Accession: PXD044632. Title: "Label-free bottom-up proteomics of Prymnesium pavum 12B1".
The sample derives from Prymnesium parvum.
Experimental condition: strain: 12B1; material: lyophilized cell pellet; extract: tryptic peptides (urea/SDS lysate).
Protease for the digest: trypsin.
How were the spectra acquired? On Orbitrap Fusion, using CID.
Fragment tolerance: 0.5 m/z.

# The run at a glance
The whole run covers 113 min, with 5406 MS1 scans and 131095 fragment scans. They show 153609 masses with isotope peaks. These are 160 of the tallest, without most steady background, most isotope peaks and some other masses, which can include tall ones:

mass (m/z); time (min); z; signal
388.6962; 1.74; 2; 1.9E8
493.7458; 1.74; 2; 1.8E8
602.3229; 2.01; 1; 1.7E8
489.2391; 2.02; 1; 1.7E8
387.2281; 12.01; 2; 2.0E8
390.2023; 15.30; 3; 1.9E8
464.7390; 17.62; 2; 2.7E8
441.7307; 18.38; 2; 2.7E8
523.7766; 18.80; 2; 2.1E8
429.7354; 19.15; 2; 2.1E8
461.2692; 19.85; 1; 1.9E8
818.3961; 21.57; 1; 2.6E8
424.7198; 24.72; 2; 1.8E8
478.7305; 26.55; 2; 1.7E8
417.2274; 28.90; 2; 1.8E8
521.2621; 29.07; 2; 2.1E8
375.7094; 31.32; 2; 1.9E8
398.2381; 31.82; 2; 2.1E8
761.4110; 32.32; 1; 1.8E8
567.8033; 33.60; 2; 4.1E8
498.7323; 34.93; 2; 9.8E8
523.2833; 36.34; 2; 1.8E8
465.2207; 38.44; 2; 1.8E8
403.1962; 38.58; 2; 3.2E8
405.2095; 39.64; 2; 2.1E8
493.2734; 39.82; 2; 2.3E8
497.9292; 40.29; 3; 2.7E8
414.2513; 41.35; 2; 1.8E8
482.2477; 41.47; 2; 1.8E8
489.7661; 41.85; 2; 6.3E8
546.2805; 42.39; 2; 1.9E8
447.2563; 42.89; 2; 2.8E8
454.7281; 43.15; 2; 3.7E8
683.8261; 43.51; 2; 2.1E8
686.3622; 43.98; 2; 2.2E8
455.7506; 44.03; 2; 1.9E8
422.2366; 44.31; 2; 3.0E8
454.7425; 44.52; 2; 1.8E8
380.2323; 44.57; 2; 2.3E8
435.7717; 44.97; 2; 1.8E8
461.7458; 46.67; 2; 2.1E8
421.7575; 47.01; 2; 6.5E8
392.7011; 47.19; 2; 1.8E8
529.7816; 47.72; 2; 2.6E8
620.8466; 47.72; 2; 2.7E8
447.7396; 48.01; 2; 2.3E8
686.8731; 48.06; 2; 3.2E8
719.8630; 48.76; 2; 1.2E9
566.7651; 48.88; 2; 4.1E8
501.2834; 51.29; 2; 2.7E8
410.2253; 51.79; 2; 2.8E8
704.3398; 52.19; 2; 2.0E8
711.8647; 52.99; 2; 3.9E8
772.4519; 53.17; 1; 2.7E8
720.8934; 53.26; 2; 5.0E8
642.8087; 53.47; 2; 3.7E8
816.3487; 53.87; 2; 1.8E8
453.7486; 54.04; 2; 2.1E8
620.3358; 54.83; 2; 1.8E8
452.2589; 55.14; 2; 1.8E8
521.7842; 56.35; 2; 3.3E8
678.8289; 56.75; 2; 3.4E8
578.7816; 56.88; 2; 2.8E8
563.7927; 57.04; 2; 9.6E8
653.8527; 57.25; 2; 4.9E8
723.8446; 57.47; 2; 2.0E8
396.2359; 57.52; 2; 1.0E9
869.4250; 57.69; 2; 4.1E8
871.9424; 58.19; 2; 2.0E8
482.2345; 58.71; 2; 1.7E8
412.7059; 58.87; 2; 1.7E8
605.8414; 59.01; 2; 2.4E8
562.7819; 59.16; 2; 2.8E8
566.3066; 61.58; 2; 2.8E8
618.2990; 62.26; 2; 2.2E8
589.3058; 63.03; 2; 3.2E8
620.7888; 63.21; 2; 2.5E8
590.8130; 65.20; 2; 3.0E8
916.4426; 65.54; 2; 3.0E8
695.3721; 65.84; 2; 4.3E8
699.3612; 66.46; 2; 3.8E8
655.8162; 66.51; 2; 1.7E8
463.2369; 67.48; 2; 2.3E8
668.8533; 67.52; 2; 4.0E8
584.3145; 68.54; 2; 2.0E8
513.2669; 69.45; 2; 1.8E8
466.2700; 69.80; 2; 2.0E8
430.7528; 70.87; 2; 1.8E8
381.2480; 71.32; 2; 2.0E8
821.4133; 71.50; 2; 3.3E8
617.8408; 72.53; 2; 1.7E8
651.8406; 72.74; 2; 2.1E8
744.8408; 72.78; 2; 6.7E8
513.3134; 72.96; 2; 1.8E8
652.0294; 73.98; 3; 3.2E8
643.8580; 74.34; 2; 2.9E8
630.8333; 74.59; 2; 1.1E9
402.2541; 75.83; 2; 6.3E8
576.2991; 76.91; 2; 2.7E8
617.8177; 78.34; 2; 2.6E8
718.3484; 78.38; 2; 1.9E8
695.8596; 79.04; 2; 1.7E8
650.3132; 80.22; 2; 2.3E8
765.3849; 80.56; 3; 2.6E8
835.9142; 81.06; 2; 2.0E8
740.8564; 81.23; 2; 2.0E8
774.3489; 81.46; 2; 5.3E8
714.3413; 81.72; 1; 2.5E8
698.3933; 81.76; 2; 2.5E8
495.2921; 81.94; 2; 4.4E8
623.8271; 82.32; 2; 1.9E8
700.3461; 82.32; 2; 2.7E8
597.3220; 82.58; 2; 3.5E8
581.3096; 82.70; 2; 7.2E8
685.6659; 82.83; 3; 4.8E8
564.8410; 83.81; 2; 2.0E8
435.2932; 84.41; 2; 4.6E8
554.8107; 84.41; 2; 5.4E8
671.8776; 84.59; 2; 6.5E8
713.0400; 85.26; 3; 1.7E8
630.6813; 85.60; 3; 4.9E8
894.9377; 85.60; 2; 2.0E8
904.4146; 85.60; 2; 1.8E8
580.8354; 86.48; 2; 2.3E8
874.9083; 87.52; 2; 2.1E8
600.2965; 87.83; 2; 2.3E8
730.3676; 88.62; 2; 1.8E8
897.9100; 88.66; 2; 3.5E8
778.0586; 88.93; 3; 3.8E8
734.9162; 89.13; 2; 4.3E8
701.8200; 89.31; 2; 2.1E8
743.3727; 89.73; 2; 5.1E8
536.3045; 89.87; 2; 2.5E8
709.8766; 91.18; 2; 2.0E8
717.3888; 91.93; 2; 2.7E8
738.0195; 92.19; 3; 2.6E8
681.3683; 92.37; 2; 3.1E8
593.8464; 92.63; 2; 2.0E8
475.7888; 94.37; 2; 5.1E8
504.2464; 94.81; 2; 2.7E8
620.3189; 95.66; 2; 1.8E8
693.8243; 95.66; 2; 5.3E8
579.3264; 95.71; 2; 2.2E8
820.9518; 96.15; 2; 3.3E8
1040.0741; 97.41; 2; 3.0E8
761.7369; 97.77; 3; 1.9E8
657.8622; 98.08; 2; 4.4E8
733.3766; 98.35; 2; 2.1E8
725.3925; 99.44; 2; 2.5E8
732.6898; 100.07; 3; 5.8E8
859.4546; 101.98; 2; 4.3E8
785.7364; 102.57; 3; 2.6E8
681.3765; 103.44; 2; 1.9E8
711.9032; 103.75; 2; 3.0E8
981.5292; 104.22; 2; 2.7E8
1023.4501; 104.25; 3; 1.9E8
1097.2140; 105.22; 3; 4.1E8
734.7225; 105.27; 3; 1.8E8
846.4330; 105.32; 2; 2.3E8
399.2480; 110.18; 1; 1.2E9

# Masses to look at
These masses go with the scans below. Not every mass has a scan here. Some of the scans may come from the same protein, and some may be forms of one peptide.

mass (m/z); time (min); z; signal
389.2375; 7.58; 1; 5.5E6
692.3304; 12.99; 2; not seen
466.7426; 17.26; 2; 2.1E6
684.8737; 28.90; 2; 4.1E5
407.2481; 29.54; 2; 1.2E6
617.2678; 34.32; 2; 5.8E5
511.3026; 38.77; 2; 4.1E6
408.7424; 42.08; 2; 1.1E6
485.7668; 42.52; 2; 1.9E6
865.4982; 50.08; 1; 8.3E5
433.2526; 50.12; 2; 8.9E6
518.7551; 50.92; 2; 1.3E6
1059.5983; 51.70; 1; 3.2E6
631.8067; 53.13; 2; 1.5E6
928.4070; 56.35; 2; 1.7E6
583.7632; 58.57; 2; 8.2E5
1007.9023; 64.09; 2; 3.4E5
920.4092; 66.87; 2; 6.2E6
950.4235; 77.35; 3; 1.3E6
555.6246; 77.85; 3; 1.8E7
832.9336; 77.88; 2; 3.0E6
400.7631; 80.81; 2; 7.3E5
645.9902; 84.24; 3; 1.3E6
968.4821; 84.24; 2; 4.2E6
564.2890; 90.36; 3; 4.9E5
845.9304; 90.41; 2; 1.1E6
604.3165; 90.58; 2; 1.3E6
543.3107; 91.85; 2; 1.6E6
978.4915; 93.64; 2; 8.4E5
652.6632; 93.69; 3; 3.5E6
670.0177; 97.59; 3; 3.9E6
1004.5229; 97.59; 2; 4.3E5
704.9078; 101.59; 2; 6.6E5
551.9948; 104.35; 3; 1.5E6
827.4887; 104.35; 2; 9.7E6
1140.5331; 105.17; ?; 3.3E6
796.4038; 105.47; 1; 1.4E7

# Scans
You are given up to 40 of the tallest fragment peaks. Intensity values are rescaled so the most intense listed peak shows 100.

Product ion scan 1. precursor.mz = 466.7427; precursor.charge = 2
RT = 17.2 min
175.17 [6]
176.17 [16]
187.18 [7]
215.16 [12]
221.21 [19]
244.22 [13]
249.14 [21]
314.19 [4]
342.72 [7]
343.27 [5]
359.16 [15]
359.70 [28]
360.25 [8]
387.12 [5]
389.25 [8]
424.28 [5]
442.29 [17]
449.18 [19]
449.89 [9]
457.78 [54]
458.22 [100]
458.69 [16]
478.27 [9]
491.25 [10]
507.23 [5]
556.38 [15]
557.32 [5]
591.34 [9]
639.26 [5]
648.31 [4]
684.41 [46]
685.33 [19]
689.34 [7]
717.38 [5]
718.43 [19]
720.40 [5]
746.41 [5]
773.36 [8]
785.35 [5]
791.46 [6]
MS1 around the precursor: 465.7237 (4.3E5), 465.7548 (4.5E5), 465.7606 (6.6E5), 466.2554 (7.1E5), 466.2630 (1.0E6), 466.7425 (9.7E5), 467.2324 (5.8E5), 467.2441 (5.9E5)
What it could be:
#1 FTQNPTPK | 0.99
Source protein: Protochlorophyllide reductase (AB1Y20_011385, A0AB34IQG2)
Interpreted peaks: 221.21 = a_2; 244.22 = y_2; 249.14 = b_2; 342.72 = y_6(2+); 359.16 = b_3-H2O; 424.28 = y_4-H2O; 442.29 = y_4; 458.22 = precursor-H2O(2+); 491.25 = b_4; 556.38 = y_5; 557.32 = y_5 iso1; 684.41 = y_6; 685.33 = y_6 iso1; 689.34 = b_6; 785.35 = y_7

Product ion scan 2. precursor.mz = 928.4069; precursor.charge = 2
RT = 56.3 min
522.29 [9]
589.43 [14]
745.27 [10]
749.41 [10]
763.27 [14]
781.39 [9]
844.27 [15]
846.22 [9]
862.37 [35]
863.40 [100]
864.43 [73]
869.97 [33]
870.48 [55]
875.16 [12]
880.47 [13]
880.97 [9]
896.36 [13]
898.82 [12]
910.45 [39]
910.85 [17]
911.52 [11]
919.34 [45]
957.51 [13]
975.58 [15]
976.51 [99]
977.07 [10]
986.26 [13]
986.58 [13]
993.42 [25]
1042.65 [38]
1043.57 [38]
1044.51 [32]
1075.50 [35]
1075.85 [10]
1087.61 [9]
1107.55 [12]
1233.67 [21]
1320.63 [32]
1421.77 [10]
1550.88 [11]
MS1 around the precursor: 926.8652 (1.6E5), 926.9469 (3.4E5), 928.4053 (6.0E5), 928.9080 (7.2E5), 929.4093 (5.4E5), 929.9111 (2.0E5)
What it could be:
#1 ASM(ox)ETSGTVINC(cam)EDGLR | 0.99
Source protein: Protochlorophyllide reductase (AB1Y20_011385, A0AB34IQG2)
Interpreted peaks: 589.43 = y_5; 749.41 = y_6; 763.27 = b_8-H2O; 781.39 = b_8; 862.37 = b_9-H2O; 863.40 = y_7; 880.47 = b_9; 919.34 = precursor-H2O(2+); 975.58 = b_10-H2O; 976.51 = y_8; 993.42 = b_10; 1075.50 = y_9; 1107.55 = b_11; 1233.67 = y_11; 1320.63 = y_12; 1421.77 = y_13; 1550.88 = y_14

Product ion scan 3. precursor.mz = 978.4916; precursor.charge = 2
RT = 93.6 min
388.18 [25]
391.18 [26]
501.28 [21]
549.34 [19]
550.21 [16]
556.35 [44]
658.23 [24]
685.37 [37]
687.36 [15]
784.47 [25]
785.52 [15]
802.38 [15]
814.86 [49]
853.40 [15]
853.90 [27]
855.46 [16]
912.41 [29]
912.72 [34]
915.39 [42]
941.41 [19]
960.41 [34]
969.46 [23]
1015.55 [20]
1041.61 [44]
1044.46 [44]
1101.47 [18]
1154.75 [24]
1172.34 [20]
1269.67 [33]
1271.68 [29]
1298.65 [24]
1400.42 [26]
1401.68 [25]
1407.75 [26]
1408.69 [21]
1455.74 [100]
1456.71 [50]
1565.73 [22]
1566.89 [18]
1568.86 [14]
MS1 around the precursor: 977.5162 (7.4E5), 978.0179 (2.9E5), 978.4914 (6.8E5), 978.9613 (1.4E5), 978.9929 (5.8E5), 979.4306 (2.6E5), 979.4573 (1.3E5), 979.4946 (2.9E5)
What it could be:
#1 YSHIWDIEGAVEPAIGAK | 0.99
Source protein: Protochlorophyllide reductase (AB1Y20_011385, A0AB34IQG2)
Interpreted peaks: 388.18 = b_3 or y_4; 501.28 = b_4; 556.35 = y_6; 685.37 = y_7; 687.36 = b_5; 784.47 = y_8; 785.52 = y_8 iso1; 802.38 = b_6; 853.90 = y_16(2+); 855.46 = y_9; 912.72 = y_10; 915.39 = b_7; 969.46 = precursor-H2O(2+); 1041.61 = y_11; 1044.46 = b_8; 1101.47 = b_9; 1154.75 = y_12; 1269.67 = y_13; 1271.68 = b_11; 1455.74 = y_14; 1456.71 = y_14 iso1; 1568.86 = y_15

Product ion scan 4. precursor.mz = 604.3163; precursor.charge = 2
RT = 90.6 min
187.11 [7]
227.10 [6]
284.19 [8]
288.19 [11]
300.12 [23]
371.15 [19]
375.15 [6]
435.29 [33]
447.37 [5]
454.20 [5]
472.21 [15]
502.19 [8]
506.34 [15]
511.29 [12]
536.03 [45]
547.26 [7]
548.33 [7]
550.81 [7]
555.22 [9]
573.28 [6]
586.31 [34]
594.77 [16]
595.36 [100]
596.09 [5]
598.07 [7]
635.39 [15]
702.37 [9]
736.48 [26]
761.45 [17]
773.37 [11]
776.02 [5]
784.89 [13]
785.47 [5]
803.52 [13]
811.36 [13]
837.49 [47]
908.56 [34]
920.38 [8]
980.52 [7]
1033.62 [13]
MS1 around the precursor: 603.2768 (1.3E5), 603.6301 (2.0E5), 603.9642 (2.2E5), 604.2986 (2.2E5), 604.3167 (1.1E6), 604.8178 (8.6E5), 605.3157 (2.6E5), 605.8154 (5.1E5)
What it could be:
#1 DALATTEAFIR | 0.99
Source protein: TOG domain-containing protein (AB1Y20_001981, A0AB34J849)
Interpreted peaks: 187.11 = b_2; 288.19 = y_2; 300.12 = b_3; 371.15 = b_4; 435.29 = y_3; 454.20 = b_5-H2O; 472.21 = b_5; 506.34 = y_4; 511.29 = y_9(2+); 555.22 = b_6-H2O; 573.28 = b_6; 595.36 = precursor-H2O(2+); 635.39 = y_5; 702.37 = b_7; 736.48 = y_6; 773.37 = b_8; 837.49 = y_7; 908.56 = y_8; 920.38 = b_9; 1033.62 = b_10

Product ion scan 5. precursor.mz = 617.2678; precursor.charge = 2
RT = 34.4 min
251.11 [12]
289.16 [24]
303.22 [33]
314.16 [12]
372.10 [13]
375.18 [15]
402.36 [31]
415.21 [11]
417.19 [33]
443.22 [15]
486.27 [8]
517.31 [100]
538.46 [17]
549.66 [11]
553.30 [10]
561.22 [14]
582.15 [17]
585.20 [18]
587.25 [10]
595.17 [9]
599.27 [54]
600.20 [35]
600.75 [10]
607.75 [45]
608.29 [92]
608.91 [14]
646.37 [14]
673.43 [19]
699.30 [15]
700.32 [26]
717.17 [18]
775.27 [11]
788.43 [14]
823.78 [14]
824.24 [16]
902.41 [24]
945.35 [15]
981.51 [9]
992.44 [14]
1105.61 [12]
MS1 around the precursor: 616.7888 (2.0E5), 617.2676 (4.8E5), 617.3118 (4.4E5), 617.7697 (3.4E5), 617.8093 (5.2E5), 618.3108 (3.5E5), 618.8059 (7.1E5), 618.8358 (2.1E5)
What it could be:
#1 DSENDGVDINR | 0.99
Source protein: Peptidase M14 domain-containing protein (AB1Y20_022171, A0AB34JG36)
Interpreted peaks: 289.16 = y_2; 314.16 = b_3-H2O; 402.36 = y_3; 517.31 = y_4; 561.22 = b_5; 608.29 = precursor-H2O(2+); 673.43 = y_6; 699.30 = b_7-H2O; 700.32 = b_7-NH3; 717.17 = b_7; 788.43 = y_7; 902.41 = y_8; 945.35 = b_9

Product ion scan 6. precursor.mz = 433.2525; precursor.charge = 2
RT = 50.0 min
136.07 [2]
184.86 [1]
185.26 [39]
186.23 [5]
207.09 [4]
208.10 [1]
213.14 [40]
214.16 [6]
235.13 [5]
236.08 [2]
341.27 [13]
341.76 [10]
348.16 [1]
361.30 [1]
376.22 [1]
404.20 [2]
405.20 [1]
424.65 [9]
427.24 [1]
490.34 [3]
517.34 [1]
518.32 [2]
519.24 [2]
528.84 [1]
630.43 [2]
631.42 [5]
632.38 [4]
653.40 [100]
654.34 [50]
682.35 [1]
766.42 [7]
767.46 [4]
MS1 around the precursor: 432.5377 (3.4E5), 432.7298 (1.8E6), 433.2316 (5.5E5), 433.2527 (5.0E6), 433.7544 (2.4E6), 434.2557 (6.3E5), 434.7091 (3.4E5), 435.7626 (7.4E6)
What it could be:
#1 VLYETLK | 0.98
Source protein: Protochlorophyllide reductase (AB1Y20_011385, A0AB34IQG2)
Interpreted peaks: 136.07 = Y immonium; 185.26 = a_2; 213.14 = b_2; 490.34 = y_4; 653.40 = y_5; 654.34 = y_5 iso1; 766.42 = y_6; 767.46 = y_6 iso1

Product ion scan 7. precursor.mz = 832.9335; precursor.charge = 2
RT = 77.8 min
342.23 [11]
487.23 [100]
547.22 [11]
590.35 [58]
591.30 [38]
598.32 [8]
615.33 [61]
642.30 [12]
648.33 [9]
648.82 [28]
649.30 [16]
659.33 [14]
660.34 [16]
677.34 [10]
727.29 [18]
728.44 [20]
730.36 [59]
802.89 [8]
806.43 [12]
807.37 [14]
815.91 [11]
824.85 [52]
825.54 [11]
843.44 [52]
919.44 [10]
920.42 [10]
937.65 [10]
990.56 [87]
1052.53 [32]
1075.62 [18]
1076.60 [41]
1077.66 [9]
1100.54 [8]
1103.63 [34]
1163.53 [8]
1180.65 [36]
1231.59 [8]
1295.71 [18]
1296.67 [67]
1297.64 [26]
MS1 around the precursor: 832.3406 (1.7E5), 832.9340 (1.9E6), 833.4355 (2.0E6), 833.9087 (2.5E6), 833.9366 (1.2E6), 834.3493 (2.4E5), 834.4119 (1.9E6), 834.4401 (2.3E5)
What it could be:
#1 AANIPVQMLHPGFNR | 0.90
Source protein: Protochlorophyllide reductase (AB1Y20_011385, A0AB34IQG2)
Interpreted peaks: 342.23 = a_4; 590.35 = y_5; 615.33 = b_12(2+); 648.33 = y_11(2+); 677.34 = b_7-NH3; 727.29 = y_6; 807.37 = b_8-H2O; 824.85 = precursor-NH3(2+); 825.54 = b_8; 920.42 = b_9-H2O; 1075.62 = b_10; 1295.71 = y_11

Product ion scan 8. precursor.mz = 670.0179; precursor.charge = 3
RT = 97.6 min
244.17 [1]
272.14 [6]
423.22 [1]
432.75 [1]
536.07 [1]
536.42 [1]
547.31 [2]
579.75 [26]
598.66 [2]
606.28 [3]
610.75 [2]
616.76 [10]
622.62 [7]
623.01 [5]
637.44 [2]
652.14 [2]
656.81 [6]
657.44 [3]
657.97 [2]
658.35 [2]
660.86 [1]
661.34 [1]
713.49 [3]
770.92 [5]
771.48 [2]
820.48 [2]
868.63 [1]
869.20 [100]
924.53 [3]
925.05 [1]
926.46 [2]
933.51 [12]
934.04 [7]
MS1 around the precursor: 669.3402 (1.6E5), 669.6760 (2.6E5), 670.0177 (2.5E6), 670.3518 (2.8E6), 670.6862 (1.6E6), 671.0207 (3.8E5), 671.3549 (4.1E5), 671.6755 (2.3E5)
What it could be:
#1 AAEPVDLTSFLANHAGVAPK | 0.90
Source protein: Ferredoxin (AB1Y20_004818, A0AB34IZD3)
Interpreted peaks: 272.14 = b_3; 579.75 = y_17(3+); 606.28 = y_12(2+); 616.76 = y_18-H2O(3+); 713.49 = y_14(2+); 770.92 = y_15(2+); 820.48 = y_16(2+); 869.20 = y_17(2+); 924.53 = y_18-H2O(2+); 933.51 = y_18(2+)

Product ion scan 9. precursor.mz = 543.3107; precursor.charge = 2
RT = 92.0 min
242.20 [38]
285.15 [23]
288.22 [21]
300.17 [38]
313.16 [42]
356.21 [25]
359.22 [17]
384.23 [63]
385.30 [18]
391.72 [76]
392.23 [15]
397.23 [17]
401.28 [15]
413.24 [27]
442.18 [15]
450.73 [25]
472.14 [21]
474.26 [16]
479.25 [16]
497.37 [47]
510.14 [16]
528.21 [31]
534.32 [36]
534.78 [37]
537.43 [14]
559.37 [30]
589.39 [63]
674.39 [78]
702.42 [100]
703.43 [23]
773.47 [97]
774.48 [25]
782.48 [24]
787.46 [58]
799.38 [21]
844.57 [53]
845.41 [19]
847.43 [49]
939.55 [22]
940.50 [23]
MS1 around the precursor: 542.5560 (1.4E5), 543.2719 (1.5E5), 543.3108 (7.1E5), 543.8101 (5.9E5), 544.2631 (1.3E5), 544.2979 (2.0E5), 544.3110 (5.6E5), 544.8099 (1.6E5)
What it could be:
#1 AGLAALDDLVK | 0.99
Source protein: TOG domain-containing protein (AB1Y20_001981, A0AB34J849)
Interpreted peaks: 242.20 = b_3; 285.15 = a_4; 313.16 = b_4; 359.22 = y_3; 384.23 = b_5; 385.30 = b_5 iso1; 474.26 = y_4; 479.25 = b_6-H2O or y_9(2+); 497.37 = b_6; 534.32 = precursor-H2O(2+); 589.39 = y_5; 702.42 = y_6; 703.43 = y_6 iso1; 773.47 = y_7; 774.48 = y_7 iso1; 844.57 = y_8; 845.41 = y_8 iso1; 939.55 = b_10

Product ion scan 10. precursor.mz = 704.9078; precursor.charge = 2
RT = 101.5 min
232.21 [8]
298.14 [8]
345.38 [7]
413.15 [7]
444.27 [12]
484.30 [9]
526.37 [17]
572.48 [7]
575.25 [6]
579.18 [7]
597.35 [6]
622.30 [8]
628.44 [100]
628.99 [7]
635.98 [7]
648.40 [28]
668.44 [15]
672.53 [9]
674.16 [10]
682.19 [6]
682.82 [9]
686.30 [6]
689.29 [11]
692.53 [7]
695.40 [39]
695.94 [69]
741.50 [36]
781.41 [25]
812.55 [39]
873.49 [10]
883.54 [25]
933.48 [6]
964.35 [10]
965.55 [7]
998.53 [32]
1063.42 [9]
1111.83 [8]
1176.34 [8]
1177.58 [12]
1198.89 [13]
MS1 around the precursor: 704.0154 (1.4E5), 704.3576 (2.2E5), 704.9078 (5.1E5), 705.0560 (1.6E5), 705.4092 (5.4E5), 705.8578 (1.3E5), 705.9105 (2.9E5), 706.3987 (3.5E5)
What it could be:
#1 LPSLDAALPAALTR | 0.99
Source protein: TOG domain-containing protein (AB1Y20_001981, A0AB34J849)
Interpreted peaks: 298.14 = b_3; 526.37 = b_5; 597.35 = b_6; 628.44 = y_6; 648.40 = y_13(2+); 668.44 = b_7; 695.94 = precursor-H2O(2+); 741.50 = y_7; 781.41 = b_8; 812.55 = y_8; 883.54 = y_9; 998.53 = y_10; 1111.83 = y_11; 1198.89 = y_12

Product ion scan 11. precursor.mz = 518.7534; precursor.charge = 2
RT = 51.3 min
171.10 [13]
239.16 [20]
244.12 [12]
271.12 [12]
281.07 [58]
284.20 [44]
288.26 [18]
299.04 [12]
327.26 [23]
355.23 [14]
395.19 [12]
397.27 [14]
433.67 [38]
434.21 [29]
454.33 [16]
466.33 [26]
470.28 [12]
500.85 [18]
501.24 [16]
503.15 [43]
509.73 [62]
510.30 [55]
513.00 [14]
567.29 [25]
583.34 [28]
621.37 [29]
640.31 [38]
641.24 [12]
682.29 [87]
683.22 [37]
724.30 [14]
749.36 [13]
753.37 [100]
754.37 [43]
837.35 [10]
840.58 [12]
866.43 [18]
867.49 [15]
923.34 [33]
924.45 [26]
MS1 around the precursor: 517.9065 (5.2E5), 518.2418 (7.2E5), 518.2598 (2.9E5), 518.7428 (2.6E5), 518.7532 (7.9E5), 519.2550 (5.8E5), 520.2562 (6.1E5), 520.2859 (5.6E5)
What it could be:
#1 IGLADDNYR | 0.99
Source protein: TOG domain-containing protein (AB1Y20_001981, A0AB34J849)
Interpreted peaks: 171.10 = b_2; 284.20 = b_3; 327.26 = a_4; 355.23 = b_4; 433.67 = y_7(2+); 434.21 = y_3-H2O; 470.28 = b_5; 509.73 = precursor-H2O(2+); 567.29 = y_4; 682.29 = y_5; 683.22 = y_5 iso1; 753.37 = y_6; 754.37 = y_6 iso1; 866.43 = y_7; 923.34 = y_8

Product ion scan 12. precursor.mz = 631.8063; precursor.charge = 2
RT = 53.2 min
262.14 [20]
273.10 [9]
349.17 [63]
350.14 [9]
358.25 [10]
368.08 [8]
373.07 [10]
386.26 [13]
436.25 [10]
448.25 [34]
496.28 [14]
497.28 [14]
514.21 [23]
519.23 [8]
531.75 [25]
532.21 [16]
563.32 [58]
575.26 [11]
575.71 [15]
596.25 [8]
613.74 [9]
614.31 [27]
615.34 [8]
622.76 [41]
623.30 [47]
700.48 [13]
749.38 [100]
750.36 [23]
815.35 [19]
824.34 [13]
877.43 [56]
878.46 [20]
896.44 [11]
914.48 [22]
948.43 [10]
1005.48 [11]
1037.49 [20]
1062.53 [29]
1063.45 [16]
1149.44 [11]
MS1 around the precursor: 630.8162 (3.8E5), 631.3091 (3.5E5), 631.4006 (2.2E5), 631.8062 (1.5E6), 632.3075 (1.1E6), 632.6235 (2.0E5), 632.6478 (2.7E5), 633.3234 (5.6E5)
What it could be:
#1 LSGGAQWDVSSR | 0.99
Source protein: Ferredoxin (AB1Y20_004818, A0AB34IZD3)
Interpreted peaks: 262.14 = y_2; 349.17 = y_3; 350.14 = y_3 iso1; 358.25 = a_5; 368.08 = b_5-H2O; 386.26 = b_5; 448.25 = y_4; 496.28 = b_6-H2O; 514.21 = b_6; 531.75 = y_10(2+); 563.32 = y_5; 575.26 = y_11(2+); 623.30 = precursor-H2O(2+); 700.48 = b_7; 749.38 = y_6; 750.36 = y_6 iso1; 815.35 = b_8; 877.43 = y_7; 878.46 = y_7 iso1; 896.44 = b_9-H2O; 914.48 = b_9; 948.43 = y_8; 1005.48 = y_9; 1062.53 = y_10; 1063.45 = y_10 iso1; 1149.44 = y_11

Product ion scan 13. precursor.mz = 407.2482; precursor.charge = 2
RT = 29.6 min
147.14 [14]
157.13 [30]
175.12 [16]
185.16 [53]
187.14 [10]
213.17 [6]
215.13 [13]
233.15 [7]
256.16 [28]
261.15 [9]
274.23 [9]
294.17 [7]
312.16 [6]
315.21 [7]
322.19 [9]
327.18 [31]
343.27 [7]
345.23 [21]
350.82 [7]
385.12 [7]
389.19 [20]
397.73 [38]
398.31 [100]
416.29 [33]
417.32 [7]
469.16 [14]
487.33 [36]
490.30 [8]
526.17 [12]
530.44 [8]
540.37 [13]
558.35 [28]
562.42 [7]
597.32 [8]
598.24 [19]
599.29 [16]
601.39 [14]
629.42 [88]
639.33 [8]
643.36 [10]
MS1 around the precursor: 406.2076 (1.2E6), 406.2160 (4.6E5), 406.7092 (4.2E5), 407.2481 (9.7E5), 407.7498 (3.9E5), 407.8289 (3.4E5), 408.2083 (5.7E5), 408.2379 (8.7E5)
What it could be:
#1 ALAAAAAVR | 0.99
Source protein: TOG domain-containing protein (AB1Y20_001981, A0AB34J849)
Interpreted peaks: 157.13 = a_2; 175.12 = y_1; 185.16 = b_2; 256.16 = b_3; 274.23 = y_2; 315.21 = y_7(2+); 327.18 = b_4; 345.23 = y_3; 416.29 = y_4; 417.32 = y_4 iso1; 469.16 = b_6; 487.33 = y_5; 540.37 = b_7; 558.35 = y_6; 629.42 = y_7; 639.33 = b_8

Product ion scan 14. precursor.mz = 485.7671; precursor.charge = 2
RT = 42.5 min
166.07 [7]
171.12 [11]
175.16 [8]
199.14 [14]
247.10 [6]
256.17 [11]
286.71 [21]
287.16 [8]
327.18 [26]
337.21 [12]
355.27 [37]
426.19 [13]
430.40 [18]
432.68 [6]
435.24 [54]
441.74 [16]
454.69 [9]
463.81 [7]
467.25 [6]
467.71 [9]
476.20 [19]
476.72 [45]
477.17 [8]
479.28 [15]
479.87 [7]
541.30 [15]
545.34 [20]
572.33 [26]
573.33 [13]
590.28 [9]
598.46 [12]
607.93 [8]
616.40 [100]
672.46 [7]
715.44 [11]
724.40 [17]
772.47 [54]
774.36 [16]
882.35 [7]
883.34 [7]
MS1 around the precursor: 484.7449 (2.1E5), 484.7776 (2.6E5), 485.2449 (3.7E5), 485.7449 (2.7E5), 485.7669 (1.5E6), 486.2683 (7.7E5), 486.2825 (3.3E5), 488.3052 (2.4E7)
What it could be:
#1 TPGVADAALR | 0.99
Source protein: Isochorismatase-like domain-containing protein (AB1Y20_001052, A0AB34K753)
Interpreted peaks: 171.12 = a_2; 175.16 = y_1; 199.14 = b_2; 256.17 = b_3; 327.18 = a_4; 337.21 = b_4-H2O; 355.27 = b_4; 426.19 = b_5; 430.40 = y_4; 435.24 = y_9(2+); 476.72 = precursor-H2O(2+); 541.30 = b_6; 545.34 = y_5; 598.46 = y_6-H2O; 616.40 = y_6; 715.44 = y_7; 772.47 = y_8

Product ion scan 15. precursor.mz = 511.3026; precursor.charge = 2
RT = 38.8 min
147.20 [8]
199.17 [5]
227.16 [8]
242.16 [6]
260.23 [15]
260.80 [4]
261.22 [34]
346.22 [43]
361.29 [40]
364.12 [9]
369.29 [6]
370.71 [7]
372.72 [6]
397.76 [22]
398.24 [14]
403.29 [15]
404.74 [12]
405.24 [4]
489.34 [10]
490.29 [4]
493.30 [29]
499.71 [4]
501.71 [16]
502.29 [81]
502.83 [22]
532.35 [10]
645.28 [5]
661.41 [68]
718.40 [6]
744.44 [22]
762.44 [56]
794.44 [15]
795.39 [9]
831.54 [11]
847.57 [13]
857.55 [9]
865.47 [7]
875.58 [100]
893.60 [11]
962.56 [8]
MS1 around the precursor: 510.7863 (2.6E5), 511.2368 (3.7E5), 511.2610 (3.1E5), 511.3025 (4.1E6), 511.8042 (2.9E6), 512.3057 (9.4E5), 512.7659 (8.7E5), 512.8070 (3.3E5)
What it could be:
#1 RVLYETLK | 0.99
Source protein: Protochlorophyllide reductase (AB1Y20_011385, A0AB34IQG2)
Interpreted peaks: 147.20 = y_1; 242.16 = y_2-H2O; 260.23 = y_2; 361.29 = y_3; 369.29 = b_3; 502.29 = precursor-H2O(2+); 532.35 = b_4; 661.41 = b_5; 744.44 = b_6-H2O; 762.44 = b_6; 847.57 = y_7-H2O or a_7; 857.55 = b_7-H2O; 865.47 = y_7; 875.58 = b_7

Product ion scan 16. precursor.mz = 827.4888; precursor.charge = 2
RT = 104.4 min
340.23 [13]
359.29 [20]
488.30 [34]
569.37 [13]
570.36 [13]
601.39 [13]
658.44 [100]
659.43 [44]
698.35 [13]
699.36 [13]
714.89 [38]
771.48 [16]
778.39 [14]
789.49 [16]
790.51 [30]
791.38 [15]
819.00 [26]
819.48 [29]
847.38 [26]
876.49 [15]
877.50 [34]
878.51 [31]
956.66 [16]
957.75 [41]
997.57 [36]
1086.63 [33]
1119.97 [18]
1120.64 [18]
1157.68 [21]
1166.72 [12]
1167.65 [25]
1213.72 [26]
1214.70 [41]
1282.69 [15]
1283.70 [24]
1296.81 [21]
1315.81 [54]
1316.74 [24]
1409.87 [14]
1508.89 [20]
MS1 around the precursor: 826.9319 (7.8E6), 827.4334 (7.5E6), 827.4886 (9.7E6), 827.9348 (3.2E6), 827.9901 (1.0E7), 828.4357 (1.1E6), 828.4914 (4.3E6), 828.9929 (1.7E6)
What it could be:
#1 ILITGAEQGLGLELVK | 0.99
Source protein: Protochlorophyllide reductase (AB1Y20_011385, A0AB34IQG2)
Interpreted peaks: 340.23 = b_3; 359.29 = y_3; 488.30 = y_4; 569.37 = b_6; 601.39 = y_5; 658.44 = y_6; 659.43 = y_6 iso1; 698.35 = b_7; 714.89 = y_14(2+); 771.48 = y_7; 956.66 = y_9; 1166.72 = b_12; 1213.72 = y_12; 1296.81 = y_13-H2O; 1409.87 = y_14-H2O

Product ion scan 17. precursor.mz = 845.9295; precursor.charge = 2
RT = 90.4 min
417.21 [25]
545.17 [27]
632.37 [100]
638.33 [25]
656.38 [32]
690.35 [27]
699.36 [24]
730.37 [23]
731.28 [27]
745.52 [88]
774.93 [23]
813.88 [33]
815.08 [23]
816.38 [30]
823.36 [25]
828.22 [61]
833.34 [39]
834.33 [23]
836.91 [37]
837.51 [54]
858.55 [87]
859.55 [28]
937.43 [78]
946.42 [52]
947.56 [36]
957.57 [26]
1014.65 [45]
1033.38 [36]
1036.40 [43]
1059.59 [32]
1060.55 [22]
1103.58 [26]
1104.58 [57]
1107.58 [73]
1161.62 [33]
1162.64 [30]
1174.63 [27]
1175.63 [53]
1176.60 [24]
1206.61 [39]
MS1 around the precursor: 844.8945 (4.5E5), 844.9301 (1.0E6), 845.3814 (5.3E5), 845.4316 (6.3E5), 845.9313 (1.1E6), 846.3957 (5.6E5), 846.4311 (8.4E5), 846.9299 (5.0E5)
What it could be:
#1 AAC(cam)NIM(ox)GVILSQELR | 0.99
Source protein: Protochlorophyllide reductase (AB1Y20_011385, A0AB34IQG2)
Interpreted peaks: 417.21 = b_4 or y_3; 632.37 = y_5; 745.52 = y_6; 774.93 = y_13(2+); 833.34 = b_8; 834.33 = b_8 iso1; 836.91 = precursor-H2O(2+); 858.55 = y_7; 859.55 = y_7 iso1; 946.42 = b_9; 947.56 = b_9 iso1; 957.57 = y_8; 1014.65 = y_9; 1059.59 = b_10; 1060.55 = b_10 iso1; 1161.62 = y_10; 1162.64 = y_10 iso1

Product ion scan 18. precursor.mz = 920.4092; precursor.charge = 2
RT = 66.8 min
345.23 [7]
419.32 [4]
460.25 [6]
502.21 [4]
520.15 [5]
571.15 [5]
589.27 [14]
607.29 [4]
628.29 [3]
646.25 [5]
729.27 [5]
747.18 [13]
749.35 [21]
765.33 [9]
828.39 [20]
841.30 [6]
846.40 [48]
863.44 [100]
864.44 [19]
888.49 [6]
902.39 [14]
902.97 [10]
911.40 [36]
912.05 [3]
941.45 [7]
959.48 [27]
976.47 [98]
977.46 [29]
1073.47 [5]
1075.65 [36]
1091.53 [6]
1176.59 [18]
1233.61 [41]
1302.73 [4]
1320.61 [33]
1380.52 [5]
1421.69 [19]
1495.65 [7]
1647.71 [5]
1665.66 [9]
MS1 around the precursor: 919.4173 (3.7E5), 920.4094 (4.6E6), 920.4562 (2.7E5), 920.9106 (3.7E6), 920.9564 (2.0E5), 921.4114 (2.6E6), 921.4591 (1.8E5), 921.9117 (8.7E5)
Compared with scan 2, the neutral mass is about 16.00 Da lighter. The peaks in common include scan 2's y_6, y_7, y_8, y_9, y_11, y_12 and y_13. Moved by the same mass: that scan's b_8 to 765.33, b_9 to 864.44, b_11 to 1091.53.
What it could be:
#1 ASMETSGTVINC(cam)EDGLR | 0.99
Source protein: Protochlorophyllide reductase (AB1Y20_011385, A0AB34IQG2)
Interpreted peaks: 345.23 = y_3; 419.32 = b_4; 460.25 = y_4; 502.21 = b_5-H2O; 520.15 = b_5; 589.27 = y_5 or b_6-H2O; 607.29 = b_6; 646.25 = b_7-H2O; 747.18 = b_8-H2O; 749.35 = y_6; 765.33 = b_8; 841.30 = y_15(2+); 846.40 = b_9-H2O or y_7-NH3; 863.44 = y_7; 864.44 = b_9; 911.40 = precursor-H2O(2+); 959.48 = b_10-H2O or y_8-NH3; 976.47 = y_8; 1073.47 = b_11-H2O; 1075.65 = y_9; 1091.53 = b_11; 1176.59 = y_10; 1233.61 = y_11; 1302.73 = y_12-H2O; 1320.61 = y_12; 1380.52 = b_13; 1421.69 = y_13; 1495.65 = b_14; 1647.71 = b_16-H2O; 1665.66 = b_16

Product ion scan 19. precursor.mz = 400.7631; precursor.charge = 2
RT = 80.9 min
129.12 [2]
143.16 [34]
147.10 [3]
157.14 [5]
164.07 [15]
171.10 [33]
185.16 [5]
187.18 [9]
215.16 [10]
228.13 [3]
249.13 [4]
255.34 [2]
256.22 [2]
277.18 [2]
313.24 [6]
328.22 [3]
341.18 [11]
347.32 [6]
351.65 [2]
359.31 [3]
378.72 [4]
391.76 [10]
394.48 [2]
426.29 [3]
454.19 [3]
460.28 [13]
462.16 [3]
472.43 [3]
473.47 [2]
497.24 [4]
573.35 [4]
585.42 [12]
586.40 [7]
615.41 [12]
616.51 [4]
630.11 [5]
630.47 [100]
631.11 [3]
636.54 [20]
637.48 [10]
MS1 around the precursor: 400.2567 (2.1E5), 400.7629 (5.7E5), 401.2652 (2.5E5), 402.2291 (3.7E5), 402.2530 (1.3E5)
What it could be:
#1 GIGILSLK | 0.99
Source protein: TOG domain-containing protein (AB1Y20_001981, A0AB34J849)
Interpreted peaks: 129.12 = y_1-H2O; 143.16 = a_2; 147.10 = y_1; 171.10 = b_2; 228.13 = b_3; 313.24 = a_4; 341.18 = b_4; 347.32 = y_3; 391.76 = precursor-H2O(2+); 426.29 = a_5; 454.19 = b_5; 460.28 = y_4; 573.35 = y_5; 630.47 = y_6

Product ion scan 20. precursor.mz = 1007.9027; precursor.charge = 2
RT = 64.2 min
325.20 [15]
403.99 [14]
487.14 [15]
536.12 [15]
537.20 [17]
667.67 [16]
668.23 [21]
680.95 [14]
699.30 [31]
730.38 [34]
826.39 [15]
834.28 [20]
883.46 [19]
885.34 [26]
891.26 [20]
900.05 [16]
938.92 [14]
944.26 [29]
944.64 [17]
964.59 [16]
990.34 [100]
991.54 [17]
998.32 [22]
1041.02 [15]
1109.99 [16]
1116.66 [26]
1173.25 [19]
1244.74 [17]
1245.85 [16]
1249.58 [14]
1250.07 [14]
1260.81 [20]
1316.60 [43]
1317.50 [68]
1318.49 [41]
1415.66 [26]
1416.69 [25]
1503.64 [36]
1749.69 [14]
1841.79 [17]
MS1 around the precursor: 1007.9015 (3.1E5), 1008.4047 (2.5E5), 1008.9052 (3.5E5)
What it could be:
#1 YAYDSVGSSSNGC(cam)SEEFR | 0.90
Source protein: Peptidase M14 domain-containing protein (AB1Y20_022171, A0AB34JG36)
Interpreted peaks: 699.30 = b_6; 826.39 = b_8-NH3; 891.26 = y_16(2+); 998.32 = y_8; 1316.60 = y_12; 1415.66 = y_13; 1416.69 = y_13 iso1

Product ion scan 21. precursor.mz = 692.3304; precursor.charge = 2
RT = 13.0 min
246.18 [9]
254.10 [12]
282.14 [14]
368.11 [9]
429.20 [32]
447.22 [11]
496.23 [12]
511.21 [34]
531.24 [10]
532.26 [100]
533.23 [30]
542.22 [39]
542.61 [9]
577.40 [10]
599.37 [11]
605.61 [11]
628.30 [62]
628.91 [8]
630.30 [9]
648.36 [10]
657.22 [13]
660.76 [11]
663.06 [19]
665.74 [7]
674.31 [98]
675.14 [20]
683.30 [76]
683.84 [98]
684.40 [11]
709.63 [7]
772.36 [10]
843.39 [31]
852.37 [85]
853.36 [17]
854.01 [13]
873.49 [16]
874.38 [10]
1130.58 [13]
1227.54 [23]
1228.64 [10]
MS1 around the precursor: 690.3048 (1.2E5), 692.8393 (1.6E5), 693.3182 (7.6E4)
What it could be:
#1 RPGAEPEDSGAAAR | 0.90
Source protein: TOG domain-containing protein (AB1Y20_001981, A0AB34J849)
Interpreted peaks: 246.18 = y_2; 254.10 = b_2; 511.21 = b_5; 532.26 = y_6; 533.23 = y_6 iso1; 630.30 = y_7-NH3; 683.30 = precursor-H2O(2+); 852.37 = b_8; 853.36 = b_8 iso1; 873.49 = y_9; 874.38 = y_9 iso1; 1130.58 = y_12; 1227.54 = y_13; 1228.64 = y_13 iso1

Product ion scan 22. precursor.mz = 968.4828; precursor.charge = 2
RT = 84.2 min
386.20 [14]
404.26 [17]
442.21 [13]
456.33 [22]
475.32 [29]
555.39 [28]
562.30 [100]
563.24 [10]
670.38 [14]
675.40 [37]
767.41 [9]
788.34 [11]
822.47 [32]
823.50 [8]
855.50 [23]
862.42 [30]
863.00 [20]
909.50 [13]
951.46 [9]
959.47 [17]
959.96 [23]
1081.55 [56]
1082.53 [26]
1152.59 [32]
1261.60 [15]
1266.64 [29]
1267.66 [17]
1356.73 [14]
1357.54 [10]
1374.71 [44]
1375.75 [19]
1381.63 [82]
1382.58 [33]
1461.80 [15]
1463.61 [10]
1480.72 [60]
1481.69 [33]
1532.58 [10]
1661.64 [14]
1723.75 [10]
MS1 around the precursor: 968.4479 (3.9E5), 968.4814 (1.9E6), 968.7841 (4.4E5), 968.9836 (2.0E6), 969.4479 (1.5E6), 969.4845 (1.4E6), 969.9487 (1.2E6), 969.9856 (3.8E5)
What it could be:
#1 VISGVVDNADGSFLSAEQK | 0.99
Source protein: Ferredoxin (AB1Y20_004818, A0AB34IZD3)
Interpreted peaks: 386.20 = y_3-H2O; 404.26 = y_3; 456.33 = b_5; 475.32 = y_4; 555.39 = b_6; 562.30 = y_5; 563.24 = y_5 iso1; 670.38 = b_7; 675.40 = y_6; 767.41 = b_8-NH3; 822.47 = y_7; 823.50 = y_7 iso1; 855.50 = b_9; 862.42 = y_17(2+); 909.50 = y_8; 959.47 = precursor-H2O(2+); 1081.55 = y_10; 1082.53 = y_10 iso1; 1152.59 = y_11; 1261.60 = b_13; 1266.64 = y_12; 1267.66 = y_12 iso1; 1356.73 = b_14-H2O; 1357.54 = b_14-H2O iso1; 1374.71 = b_14; 1375.75 = b_14 iso1; 1381.63 = y_13; 1382.58 = y_13 iso1; 1461.80 = b_15; 1463.61 = y_14-NH3; 1480.72 = y_14; 1481.69 = y_14 iso1; 1723.75 = y_17

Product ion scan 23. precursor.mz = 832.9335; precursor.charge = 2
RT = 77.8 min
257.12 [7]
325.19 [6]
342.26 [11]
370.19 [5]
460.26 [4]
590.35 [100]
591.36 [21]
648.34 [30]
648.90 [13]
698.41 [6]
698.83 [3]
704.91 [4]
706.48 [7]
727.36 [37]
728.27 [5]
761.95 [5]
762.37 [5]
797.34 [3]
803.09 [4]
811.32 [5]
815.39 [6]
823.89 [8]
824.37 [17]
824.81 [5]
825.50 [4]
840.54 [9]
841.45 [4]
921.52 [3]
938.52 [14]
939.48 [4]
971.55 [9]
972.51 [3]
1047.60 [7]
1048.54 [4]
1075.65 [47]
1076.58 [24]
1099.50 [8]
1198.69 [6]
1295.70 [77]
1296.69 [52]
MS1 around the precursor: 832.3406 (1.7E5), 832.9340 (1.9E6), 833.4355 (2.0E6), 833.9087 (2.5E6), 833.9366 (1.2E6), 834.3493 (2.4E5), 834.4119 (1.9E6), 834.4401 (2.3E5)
Same precursor as scan 7 and at about the same time. Shared peaks include scan 7's b_8, b_10, y_5, y_6, y_11 and y_11(2+).
What it could be:
#1 AANIPVQMLHPGFNR | 0.99
Source protein: Protochlorophyllide reductase (AB1Y20_011385, A0AB34IQG2)
Interpreted peaks: 257.12 = b_3; 342.26 = a_4; 370.19 = b_4; 590.35 = y_5; 591.36 = y_5 iso1; 648.34 = y_11(2+); 704.91 = y_12(2+); 727.36 = y_6; 728.27 = y_6 iso1; 761.95 = y_13(2+); 823.89 = precursor-H2O(2+); 825.50 = b_8; 840.54 = y_7; 841.45 = y_7 iso1; 921.52 = b_9-NH3; 938.52 = b_9; 939.48 = b_9 iso1; 971.55 = y_8; 972.51 = y_8 iso1; 1047.60 = a_10; 1075.65 = b_10; 1076.58 = b_10 iso1; 1099.50 = y_9; 1198.69 = y_10; 1295.70 = y_11; 1296.69 = y_11 iso1

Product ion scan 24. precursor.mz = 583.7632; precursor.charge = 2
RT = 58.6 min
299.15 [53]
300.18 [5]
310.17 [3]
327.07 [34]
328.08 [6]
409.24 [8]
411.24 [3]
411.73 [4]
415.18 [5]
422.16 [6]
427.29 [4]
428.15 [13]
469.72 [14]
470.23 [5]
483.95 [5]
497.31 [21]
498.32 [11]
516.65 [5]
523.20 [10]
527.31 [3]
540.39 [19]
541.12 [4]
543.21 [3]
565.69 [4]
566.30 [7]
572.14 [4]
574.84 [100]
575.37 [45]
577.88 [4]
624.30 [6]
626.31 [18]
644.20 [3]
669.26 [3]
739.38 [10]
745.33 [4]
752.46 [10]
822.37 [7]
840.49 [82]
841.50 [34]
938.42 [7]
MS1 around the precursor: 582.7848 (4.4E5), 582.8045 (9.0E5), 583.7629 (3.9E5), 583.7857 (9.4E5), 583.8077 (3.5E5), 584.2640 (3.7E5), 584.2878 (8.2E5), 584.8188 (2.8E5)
What it could be:
#1 DIWQTTSC(cam)R | 0.98
Source protein: Uncharacterized protein (AB1Y20_022490, A0AB34JJ49)
Interpreted peaks: 415.18 = b_3; 422.16 = y_3; 469.72 = y_7(2+); 523.20 = y_4; 543.21 = b_4; 574.84 = precursor-H2O(2+); 624.30 = y_5; 626.31 = b_5-H2O; 644.20 = b_5; 745.33 = b_6; 752.46 = y_6; 938.42 = y_7

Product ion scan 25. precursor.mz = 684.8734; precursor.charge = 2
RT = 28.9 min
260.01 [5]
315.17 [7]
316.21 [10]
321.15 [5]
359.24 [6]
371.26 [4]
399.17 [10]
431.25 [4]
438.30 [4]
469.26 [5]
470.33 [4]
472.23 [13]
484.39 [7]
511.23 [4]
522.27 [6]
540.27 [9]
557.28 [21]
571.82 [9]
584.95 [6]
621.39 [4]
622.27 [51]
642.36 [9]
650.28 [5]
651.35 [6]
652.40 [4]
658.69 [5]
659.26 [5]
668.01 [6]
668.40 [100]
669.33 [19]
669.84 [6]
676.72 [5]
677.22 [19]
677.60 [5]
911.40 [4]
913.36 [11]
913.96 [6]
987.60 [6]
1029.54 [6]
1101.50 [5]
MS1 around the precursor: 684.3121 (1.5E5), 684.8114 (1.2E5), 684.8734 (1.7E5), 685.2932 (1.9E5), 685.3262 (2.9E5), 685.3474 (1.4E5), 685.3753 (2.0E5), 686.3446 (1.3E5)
What it could be:
#1 (pyro)-QGVTDTAQLLIAR | 0.50
#2 something unlisted | 0.50
Source protein: Pre-rRNA-processing protein TSR2 homolog (AB1Y20_022460, A0AB34JJN5), if the peptide is right
Interpreted peaks: 359.24 = y_3; 472.23 = y_4; 557.28 = a_6; 1101.50 = y_10

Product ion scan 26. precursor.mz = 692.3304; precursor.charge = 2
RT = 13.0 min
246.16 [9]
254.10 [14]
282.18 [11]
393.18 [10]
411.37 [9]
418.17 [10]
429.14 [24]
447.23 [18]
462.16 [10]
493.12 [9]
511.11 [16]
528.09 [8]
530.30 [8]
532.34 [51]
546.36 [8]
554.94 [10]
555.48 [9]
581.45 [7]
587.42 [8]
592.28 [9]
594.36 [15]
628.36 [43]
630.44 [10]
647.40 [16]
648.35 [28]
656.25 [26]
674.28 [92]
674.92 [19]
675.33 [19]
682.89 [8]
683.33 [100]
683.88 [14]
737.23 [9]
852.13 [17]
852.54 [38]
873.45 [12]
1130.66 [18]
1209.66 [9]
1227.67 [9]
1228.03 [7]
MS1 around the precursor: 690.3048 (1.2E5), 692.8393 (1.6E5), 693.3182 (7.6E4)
The same precursor as scan 21 and at about the same time. Recurring here: scan 21's b_2, b_5, b_8, y_2, y_6, y_9, y_12 and y_13.
What it could be:
#1 RPGAEPEDSGAAAR | 0.99
Source protein: TOG domain-containing protein (AB1Y20_001981, A0AB34J849)
Interpreted peaks: 246.16 = y_2; 254.10 = b_2; 511.11 = b_5; 528.09 = y_11-H2O(2+); 532.34 = y_6; 647.40 = y_7; 683.33 = precursor-H2O(2+); 737.23 = b_7; 852.54 = b_8; 873.45 = y_9; 1130.66 = y_12; 1209.66 = b_13; 1227.67 = y_13

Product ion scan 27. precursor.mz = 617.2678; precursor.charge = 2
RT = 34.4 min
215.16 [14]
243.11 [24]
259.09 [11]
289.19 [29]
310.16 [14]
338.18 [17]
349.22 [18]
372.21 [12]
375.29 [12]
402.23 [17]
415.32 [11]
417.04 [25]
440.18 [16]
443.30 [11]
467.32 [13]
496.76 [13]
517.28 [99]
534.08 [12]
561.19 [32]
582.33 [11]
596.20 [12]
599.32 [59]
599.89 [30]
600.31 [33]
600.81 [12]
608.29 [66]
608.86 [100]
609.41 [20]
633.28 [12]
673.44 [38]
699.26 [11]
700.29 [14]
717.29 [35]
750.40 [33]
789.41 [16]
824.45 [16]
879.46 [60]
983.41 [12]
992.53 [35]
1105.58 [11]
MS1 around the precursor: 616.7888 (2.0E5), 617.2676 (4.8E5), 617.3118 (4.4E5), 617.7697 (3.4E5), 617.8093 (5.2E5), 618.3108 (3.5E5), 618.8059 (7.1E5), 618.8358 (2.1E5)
The same precursor as scan 5 and at about the same time. The peaks in common include that scan's b_5, b_7, y_2, y_3, y_4 and y_6.
What it could be:
#1 DSENDGVDINR | 0.90
Source protein: Peptidase M14 domain-containing protein (AB1Y20_022171, A0AB34JG36)
Interpreted peaks: 289.19 = y_2; 402.23 = y_3; 517.28 = y_4; 561.19 = b_5; 599.32 = y_5-NH3; 608.29 = precursor-H2O(2+); 673.44 = y_6; 699.26 = b_7-H2O; 700.29 = b_7-NH3; 717.29 = b_7

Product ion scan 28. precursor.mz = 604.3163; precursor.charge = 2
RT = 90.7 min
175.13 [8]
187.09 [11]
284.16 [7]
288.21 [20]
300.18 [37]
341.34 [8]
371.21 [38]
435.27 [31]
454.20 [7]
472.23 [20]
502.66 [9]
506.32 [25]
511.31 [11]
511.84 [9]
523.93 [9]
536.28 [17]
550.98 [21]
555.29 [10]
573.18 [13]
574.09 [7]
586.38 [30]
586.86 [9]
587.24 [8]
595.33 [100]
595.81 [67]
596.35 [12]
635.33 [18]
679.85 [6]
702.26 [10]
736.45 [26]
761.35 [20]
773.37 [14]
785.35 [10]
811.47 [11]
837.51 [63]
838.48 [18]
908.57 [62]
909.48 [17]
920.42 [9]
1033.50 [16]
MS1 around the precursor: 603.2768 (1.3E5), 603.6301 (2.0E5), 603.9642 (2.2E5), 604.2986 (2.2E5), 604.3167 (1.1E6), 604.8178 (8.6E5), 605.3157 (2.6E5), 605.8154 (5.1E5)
The same precursor as scan 4 and at about the same time. Shared peaks include scan 4's y_2, y_3, y_4, y_5, y_6, y_7, y_8 and y_9(2+).
What it could be:
#1 DALATTEAFIR | 0.99
Source protein: TOG domain-containing protein (AB1Y20_001981, A0AB34J849)
Interpreted peaks: 175.13 = y_1; 187.09 = b_2; 288.21 = y_2; 300.18 = b_3; 371.21 = b_4; 435.27 = y_3; 454.20 = b_5-H2O; 472.23 = b_5; 506.32 = y_4; 511.31 = y_9(2+); 555.29 = b_6-H2O; 573.18 = b_6; 574.09 = b_6 iso1; 595.33 = precursor-H2O(2+); 635.33 = y_5; 702.26 = b_7; 736.45 = y_6; 773.37 = b_8; 837.51 = y_7; 838.48 = y_7 iso1; 908.57 = y_8; 909.48 = y_8 iso1; 920.42 = b_9; 1033.50 = b_10

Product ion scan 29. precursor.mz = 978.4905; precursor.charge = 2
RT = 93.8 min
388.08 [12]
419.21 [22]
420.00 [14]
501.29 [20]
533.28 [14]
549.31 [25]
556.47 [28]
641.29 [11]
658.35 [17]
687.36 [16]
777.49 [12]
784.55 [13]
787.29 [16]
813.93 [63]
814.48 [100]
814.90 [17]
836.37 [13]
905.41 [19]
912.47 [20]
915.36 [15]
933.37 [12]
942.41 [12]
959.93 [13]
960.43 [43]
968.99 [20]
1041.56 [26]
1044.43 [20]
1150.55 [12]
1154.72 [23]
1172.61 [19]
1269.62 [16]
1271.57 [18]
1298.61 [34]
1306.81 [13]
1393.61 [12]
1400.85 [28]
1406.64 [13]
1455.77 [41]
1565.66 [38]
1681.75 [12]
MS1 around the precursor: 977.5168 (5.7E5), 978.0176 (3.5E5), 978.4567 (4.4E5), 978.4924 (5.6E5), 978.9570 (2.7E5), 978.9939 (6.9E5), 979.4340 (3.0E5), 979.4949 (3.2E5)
Same precursor as scan 3 and at about the same time. Shared peaks include that scan's b_11, y_6, y_8, y_10, y_11, y_12, y_13 and y_14.
What it could be:
#1 YSHIWDIEGAVEPAIGAK | 0.99
Source protein: Protochlorophyllide reductase (AB1Y20_011385, A0AB34IQG2)
Interpreted peaks: 388.08 = b_3 or y_4; 501.29 = b_4; 556.47 = y_6; 687.36 = b_5; 784.55 = y_8; 912.47 = y_10; 915.36 = b_7; 1041.56 = y_11; 1044.43 = b_8; 1154.72 = y_12; 1172.61 = b_10; 1269.62 = y_13; 1271.57 = b_11; 1400.85 = b_12; 1455.77 = y_14; 1681.75 = b_15

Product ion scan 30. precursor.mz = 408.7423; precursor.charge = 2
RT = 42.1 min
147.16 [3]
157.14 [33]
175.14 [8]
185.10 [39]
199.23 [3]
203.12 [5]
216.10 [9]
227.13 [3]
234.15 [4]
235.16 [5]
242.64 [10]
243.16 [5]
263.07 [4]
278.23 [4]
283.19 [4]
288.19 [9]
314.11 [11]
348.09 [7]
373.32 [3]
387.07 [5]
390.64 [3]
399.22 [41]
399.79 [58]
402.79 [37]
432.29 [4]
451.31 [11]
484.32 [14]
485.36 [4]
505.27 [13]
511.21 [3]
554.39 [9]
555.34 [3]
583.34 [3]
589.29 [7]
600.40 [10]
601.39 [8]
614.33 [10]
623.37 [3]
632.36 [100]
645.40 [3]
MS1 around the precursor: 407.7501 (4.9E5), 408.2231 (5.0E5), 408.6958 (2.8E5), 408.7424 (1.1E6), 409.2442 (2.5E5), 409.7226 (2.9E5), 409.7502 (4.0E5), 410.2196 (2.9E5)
What it could be:
#1 ALGELVSK | 0.98
Source protein: TOG domain-containing protein (AB1Y20_001981, A0AB34J849)
Interpreted peaks: 147.16 = y_1; 157.14 = a_2; 185.10 = b_2; 216.10 = y_2-H2O; 234.15 = y_2; 288.19 = y_5(2+); 373.32 = y_7(2+); 399.79 = precursor-H2O(2+); 484.32 = b_5; 485.36 = b_5 iso1; 583.34 = b_6; 614.33 = y_6-H2O; 632.36 = y_6

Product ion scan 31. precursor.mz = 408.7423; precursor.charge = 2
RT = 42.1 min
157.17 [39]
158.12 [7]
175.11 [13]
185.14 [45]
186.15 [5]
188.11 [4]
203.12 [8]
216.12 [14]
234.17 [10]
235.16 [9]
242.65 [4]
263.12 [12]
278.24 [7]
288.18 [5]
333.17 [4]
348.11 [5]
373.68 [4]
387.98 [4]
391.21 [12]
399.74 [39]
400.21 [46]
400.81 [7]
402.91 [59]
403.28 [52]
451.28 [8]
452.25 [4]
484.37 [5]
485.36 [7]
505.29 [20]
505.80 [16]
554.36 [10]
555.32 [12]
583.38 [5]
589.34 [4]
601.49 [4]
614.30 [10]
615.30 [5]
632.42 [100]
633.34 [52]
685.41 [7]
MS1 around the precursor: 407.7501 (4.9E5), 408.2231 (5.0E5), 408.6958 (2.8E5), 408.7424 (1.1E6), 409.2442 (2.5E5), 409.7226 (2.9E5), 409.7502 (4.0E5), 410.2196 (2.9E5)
Same precursor as scan 30 and at about the same time. Recurring here: scan 30's b_2, b_5, b_6, y_2, y_5(2+) and y_6.
What it could be:
#1 ALGELVSK | 0.99
Source protein: TOG domain-containing protein (AB1Y20_001981, A0AB34J849)
Interpreted peaks: 157.17 = a_2; 185.14 = b_2; 216.12 = y_2-H2O; 234.17 = y_2; 288.18 = y_5(2+); 333.17 = y_3; 400.21 = precursor-H2O(2+); 484.37 = b_5; 555.32 = a_6; 583.38 = b_6; 614.30 = y_6-H2O; 632.42 = y_6; 633.34 = y_6 iso1

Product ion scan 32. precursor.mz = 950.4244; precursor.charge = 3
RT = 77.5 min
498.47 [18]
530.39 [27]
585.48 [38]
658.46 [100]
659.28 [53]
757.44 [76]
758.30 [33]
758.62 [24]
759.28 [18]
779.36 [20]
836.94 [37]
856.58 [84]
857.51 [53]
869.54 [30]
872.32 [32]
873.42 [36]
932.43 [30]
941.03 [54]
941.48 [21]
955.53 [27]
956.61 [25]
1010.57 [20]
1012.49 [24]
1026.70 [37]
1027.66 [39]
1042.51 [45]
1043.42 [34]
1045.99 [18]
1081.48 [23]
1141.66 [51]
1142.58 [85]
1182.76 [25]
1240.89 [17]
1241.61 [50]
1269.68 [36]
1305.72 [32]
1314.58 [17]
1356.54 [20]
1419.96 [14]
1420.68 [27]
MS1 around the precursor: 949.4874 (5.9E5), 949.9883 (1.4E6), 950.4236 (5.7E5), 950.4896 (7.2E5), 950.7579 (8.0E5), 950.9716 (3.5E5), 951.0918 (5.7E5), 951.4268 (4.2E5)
What it could be:
#1 LSTDAAEAPRPSDGAEAEAEDYEAEVR | 0.60
#2 something unlisted | 0.40
Source protein: TOG domain-containing protein (AB1Y20_001981, A0AB34J849), if the peptide is right
Interpreted peaks: 856.58 = b_9; 857.51 = b_9 iso1; 1010.57 = y_8; 1012.49 = b_10; 1042.51 = b_21(2+); 1045.99 = y_19(2+); 1081.48 = y_9 or y_20(2+)

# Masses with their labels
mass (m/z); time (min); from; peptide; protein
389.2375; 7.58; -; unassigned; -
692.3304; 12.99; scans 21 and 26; RPGAEPEDSGAAAR; TOG domain-containing protein (A0AB34J849)
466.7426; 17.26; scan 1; FTQNPTPK; Protochlorophyllide reductase (A0AB34IQG2)
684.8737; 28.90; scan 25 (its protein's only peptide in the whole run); (pyro)-QGVTDTAQLLIAR (uncertain); Pre-rRNA-processing protein TSR2 homolog (A0AB34JJN5), if the peptide is right (rests on one peptide)
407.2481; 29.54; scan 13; ALAAAAAVR; TOG domain-containing protein (A0AB34J849)
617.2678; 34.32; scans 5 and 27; DSENDGVDINR; Peptidase M14 domain-containing protein (A0AB34JG36)
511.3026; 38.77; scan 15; RVLYETLK; Protochlorophyllide reductase (A0AB34IQG2)
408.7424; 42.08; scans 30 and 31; ALGELVSK; TOG domain-containing protein (A0AB34J849)
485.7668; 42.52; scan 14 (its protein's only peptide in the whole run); TPGVADAALR; Isochorismatase-like domain-containing protein (A0AB34K753) (rests on one peptide)
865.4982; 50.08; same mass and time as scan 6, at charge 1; VLYETLK; Protochlorophyllide reductase (A0AB34IQG2)
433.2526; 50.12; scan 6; VLYETLK; Protochlorophyllide reductase (A0AB34IQG2)
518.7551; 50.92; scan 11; IGLADDNYR; TOG domain-containing protein (A0AB34J849)
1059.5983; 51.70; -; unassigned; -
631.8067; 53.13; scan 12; LSGGAQWDVSSR; Ferredoxin (A0AB34IZD3)
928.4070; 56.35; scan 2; ASM(ox)ETSGTVINC(cam)EDGLR; Protochlorophyllide reductase (A0AB34IQG2)
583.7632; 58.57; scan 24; DIWQTTSC(cam)R; Uncharacterized protein (A0AB34JJ49)
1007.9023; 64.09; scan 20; YAYDSVGSSSNGC(cam)SEEFR; Peptidase M14 domain-containing protein (A0AB34JG36)
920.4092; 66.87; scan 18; ASMETSGTVINC(cam)EDGLR; Protochlorophyllide reductase (A0AB34IQG2)
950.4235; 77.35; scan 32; LSTDAAEAPRPSDGAEAEAEDYEAEVR (uncertain); TOG domain-containing protein (A0AB34J849), if the peptide is right
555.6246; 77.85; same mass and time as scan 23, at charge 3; AANIPVQMLHPGFNR; Protochlorophyllide reductase (A0AB34IQG2)
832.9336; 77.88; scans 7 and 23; AANIPVQMLHPGFNR; Protochlorophyllide reductase (A0AB34IQG2)
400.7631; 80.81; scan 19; GIGILSLK; TOG domain-containing protein (A0AB34J849)
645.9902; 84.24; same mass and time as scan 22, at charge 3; VISGVVDNADGSFLSAEQK; Ferredoxin (A0AB34IZD3)
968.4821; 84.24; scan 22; VISGVVDNADGSFLSAEQK; Ferredoxin (A0AB34IZD3)
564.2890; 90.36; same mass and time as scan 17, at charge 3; AAC(cam)NIM(ox)GVILSQELR; Protochlorophyllide reductase (A0AB34IQG2)
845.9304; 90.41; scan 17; AAC(cam)NIM(ox)GVILSQELR; Protochlorophyllide reductase (A0AB34IQG2)
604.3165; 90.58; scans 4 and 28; DALATTEAFIR; TOG domain-containing protein (A0AB34J849)
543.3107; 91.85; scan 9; AGLAALDDLVK; TOG domain-containing protein (A0AB34J849)
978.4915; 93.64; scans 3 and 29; YSHIWDIEGAVEPAIGAK; Protochlorophyllide reductase (A0AB34IQG2)
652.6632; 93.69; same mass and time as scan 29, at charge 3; YSHIWDIEGAVEPAIGAK; Protochlorophyllide reductase (A0AB34IQG2)
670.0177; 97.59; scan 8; AAEPVDLTSFLANHAGVAPK; Ferredoxin (A0AB34IZD3)
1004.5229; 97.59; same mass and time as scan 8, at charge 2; AAEPVDLTSFLANHAGVAPK; Ferredoxin (A0AB34IZD3)
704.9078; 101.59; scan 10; LPSLDAALPAALTR; TOG domain-containing protein (A0AB34J849)
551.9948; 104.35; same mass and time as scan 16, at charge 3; ILITGAEQGLGLELVK; Protochlorophyllide reductase (A0AB34IQG2)
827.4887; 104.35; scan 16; ILITGAEQGLGLELVK; Protochlorophyllide reductase (A0AB34IQG2)
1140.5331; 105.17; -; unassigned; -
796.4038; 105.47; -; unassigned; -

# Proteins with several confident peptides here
- Scans 1, 2, 3, 6, 7, 15, 16, 17, 18, 23 and 29: 8 peptides of Protochlorophyllide reductase (AB1Y20_011385, A0AB34IQG2). These scans cover residues 49-64, 197-204, 220-249 and 256-298 of its 301 residues.
- Scans 4, 9, 10, 11, 13, 19, 21, 26, 28, 30 and 31: 8 peptides of TOG domain-containing protein (AB1Y20_001981, A0AB34J849). These scans cover residues 74-87, 1163-1171, 1201-1214, 1391-1398, 1809-1817, 1928-1935, 2205-2215 and 2665-2675 of its 2696 residues. Scan 32 may belong here too.
- Scans 5, 20 and 27: 2 peptides of Peptidase M14 domain-containing protein (AB1Y20_022171, A0AB34JG36). These scans cover residues 262-272 and 278-295 of its 712 residues.
- Scans 8, 12 and 22: 3 peptides of Ferredoxin (AB1Y20_004818, A0AB34IZD3). These scans cover residues 45-64, 158-169 and 297-315 of its 342 residues.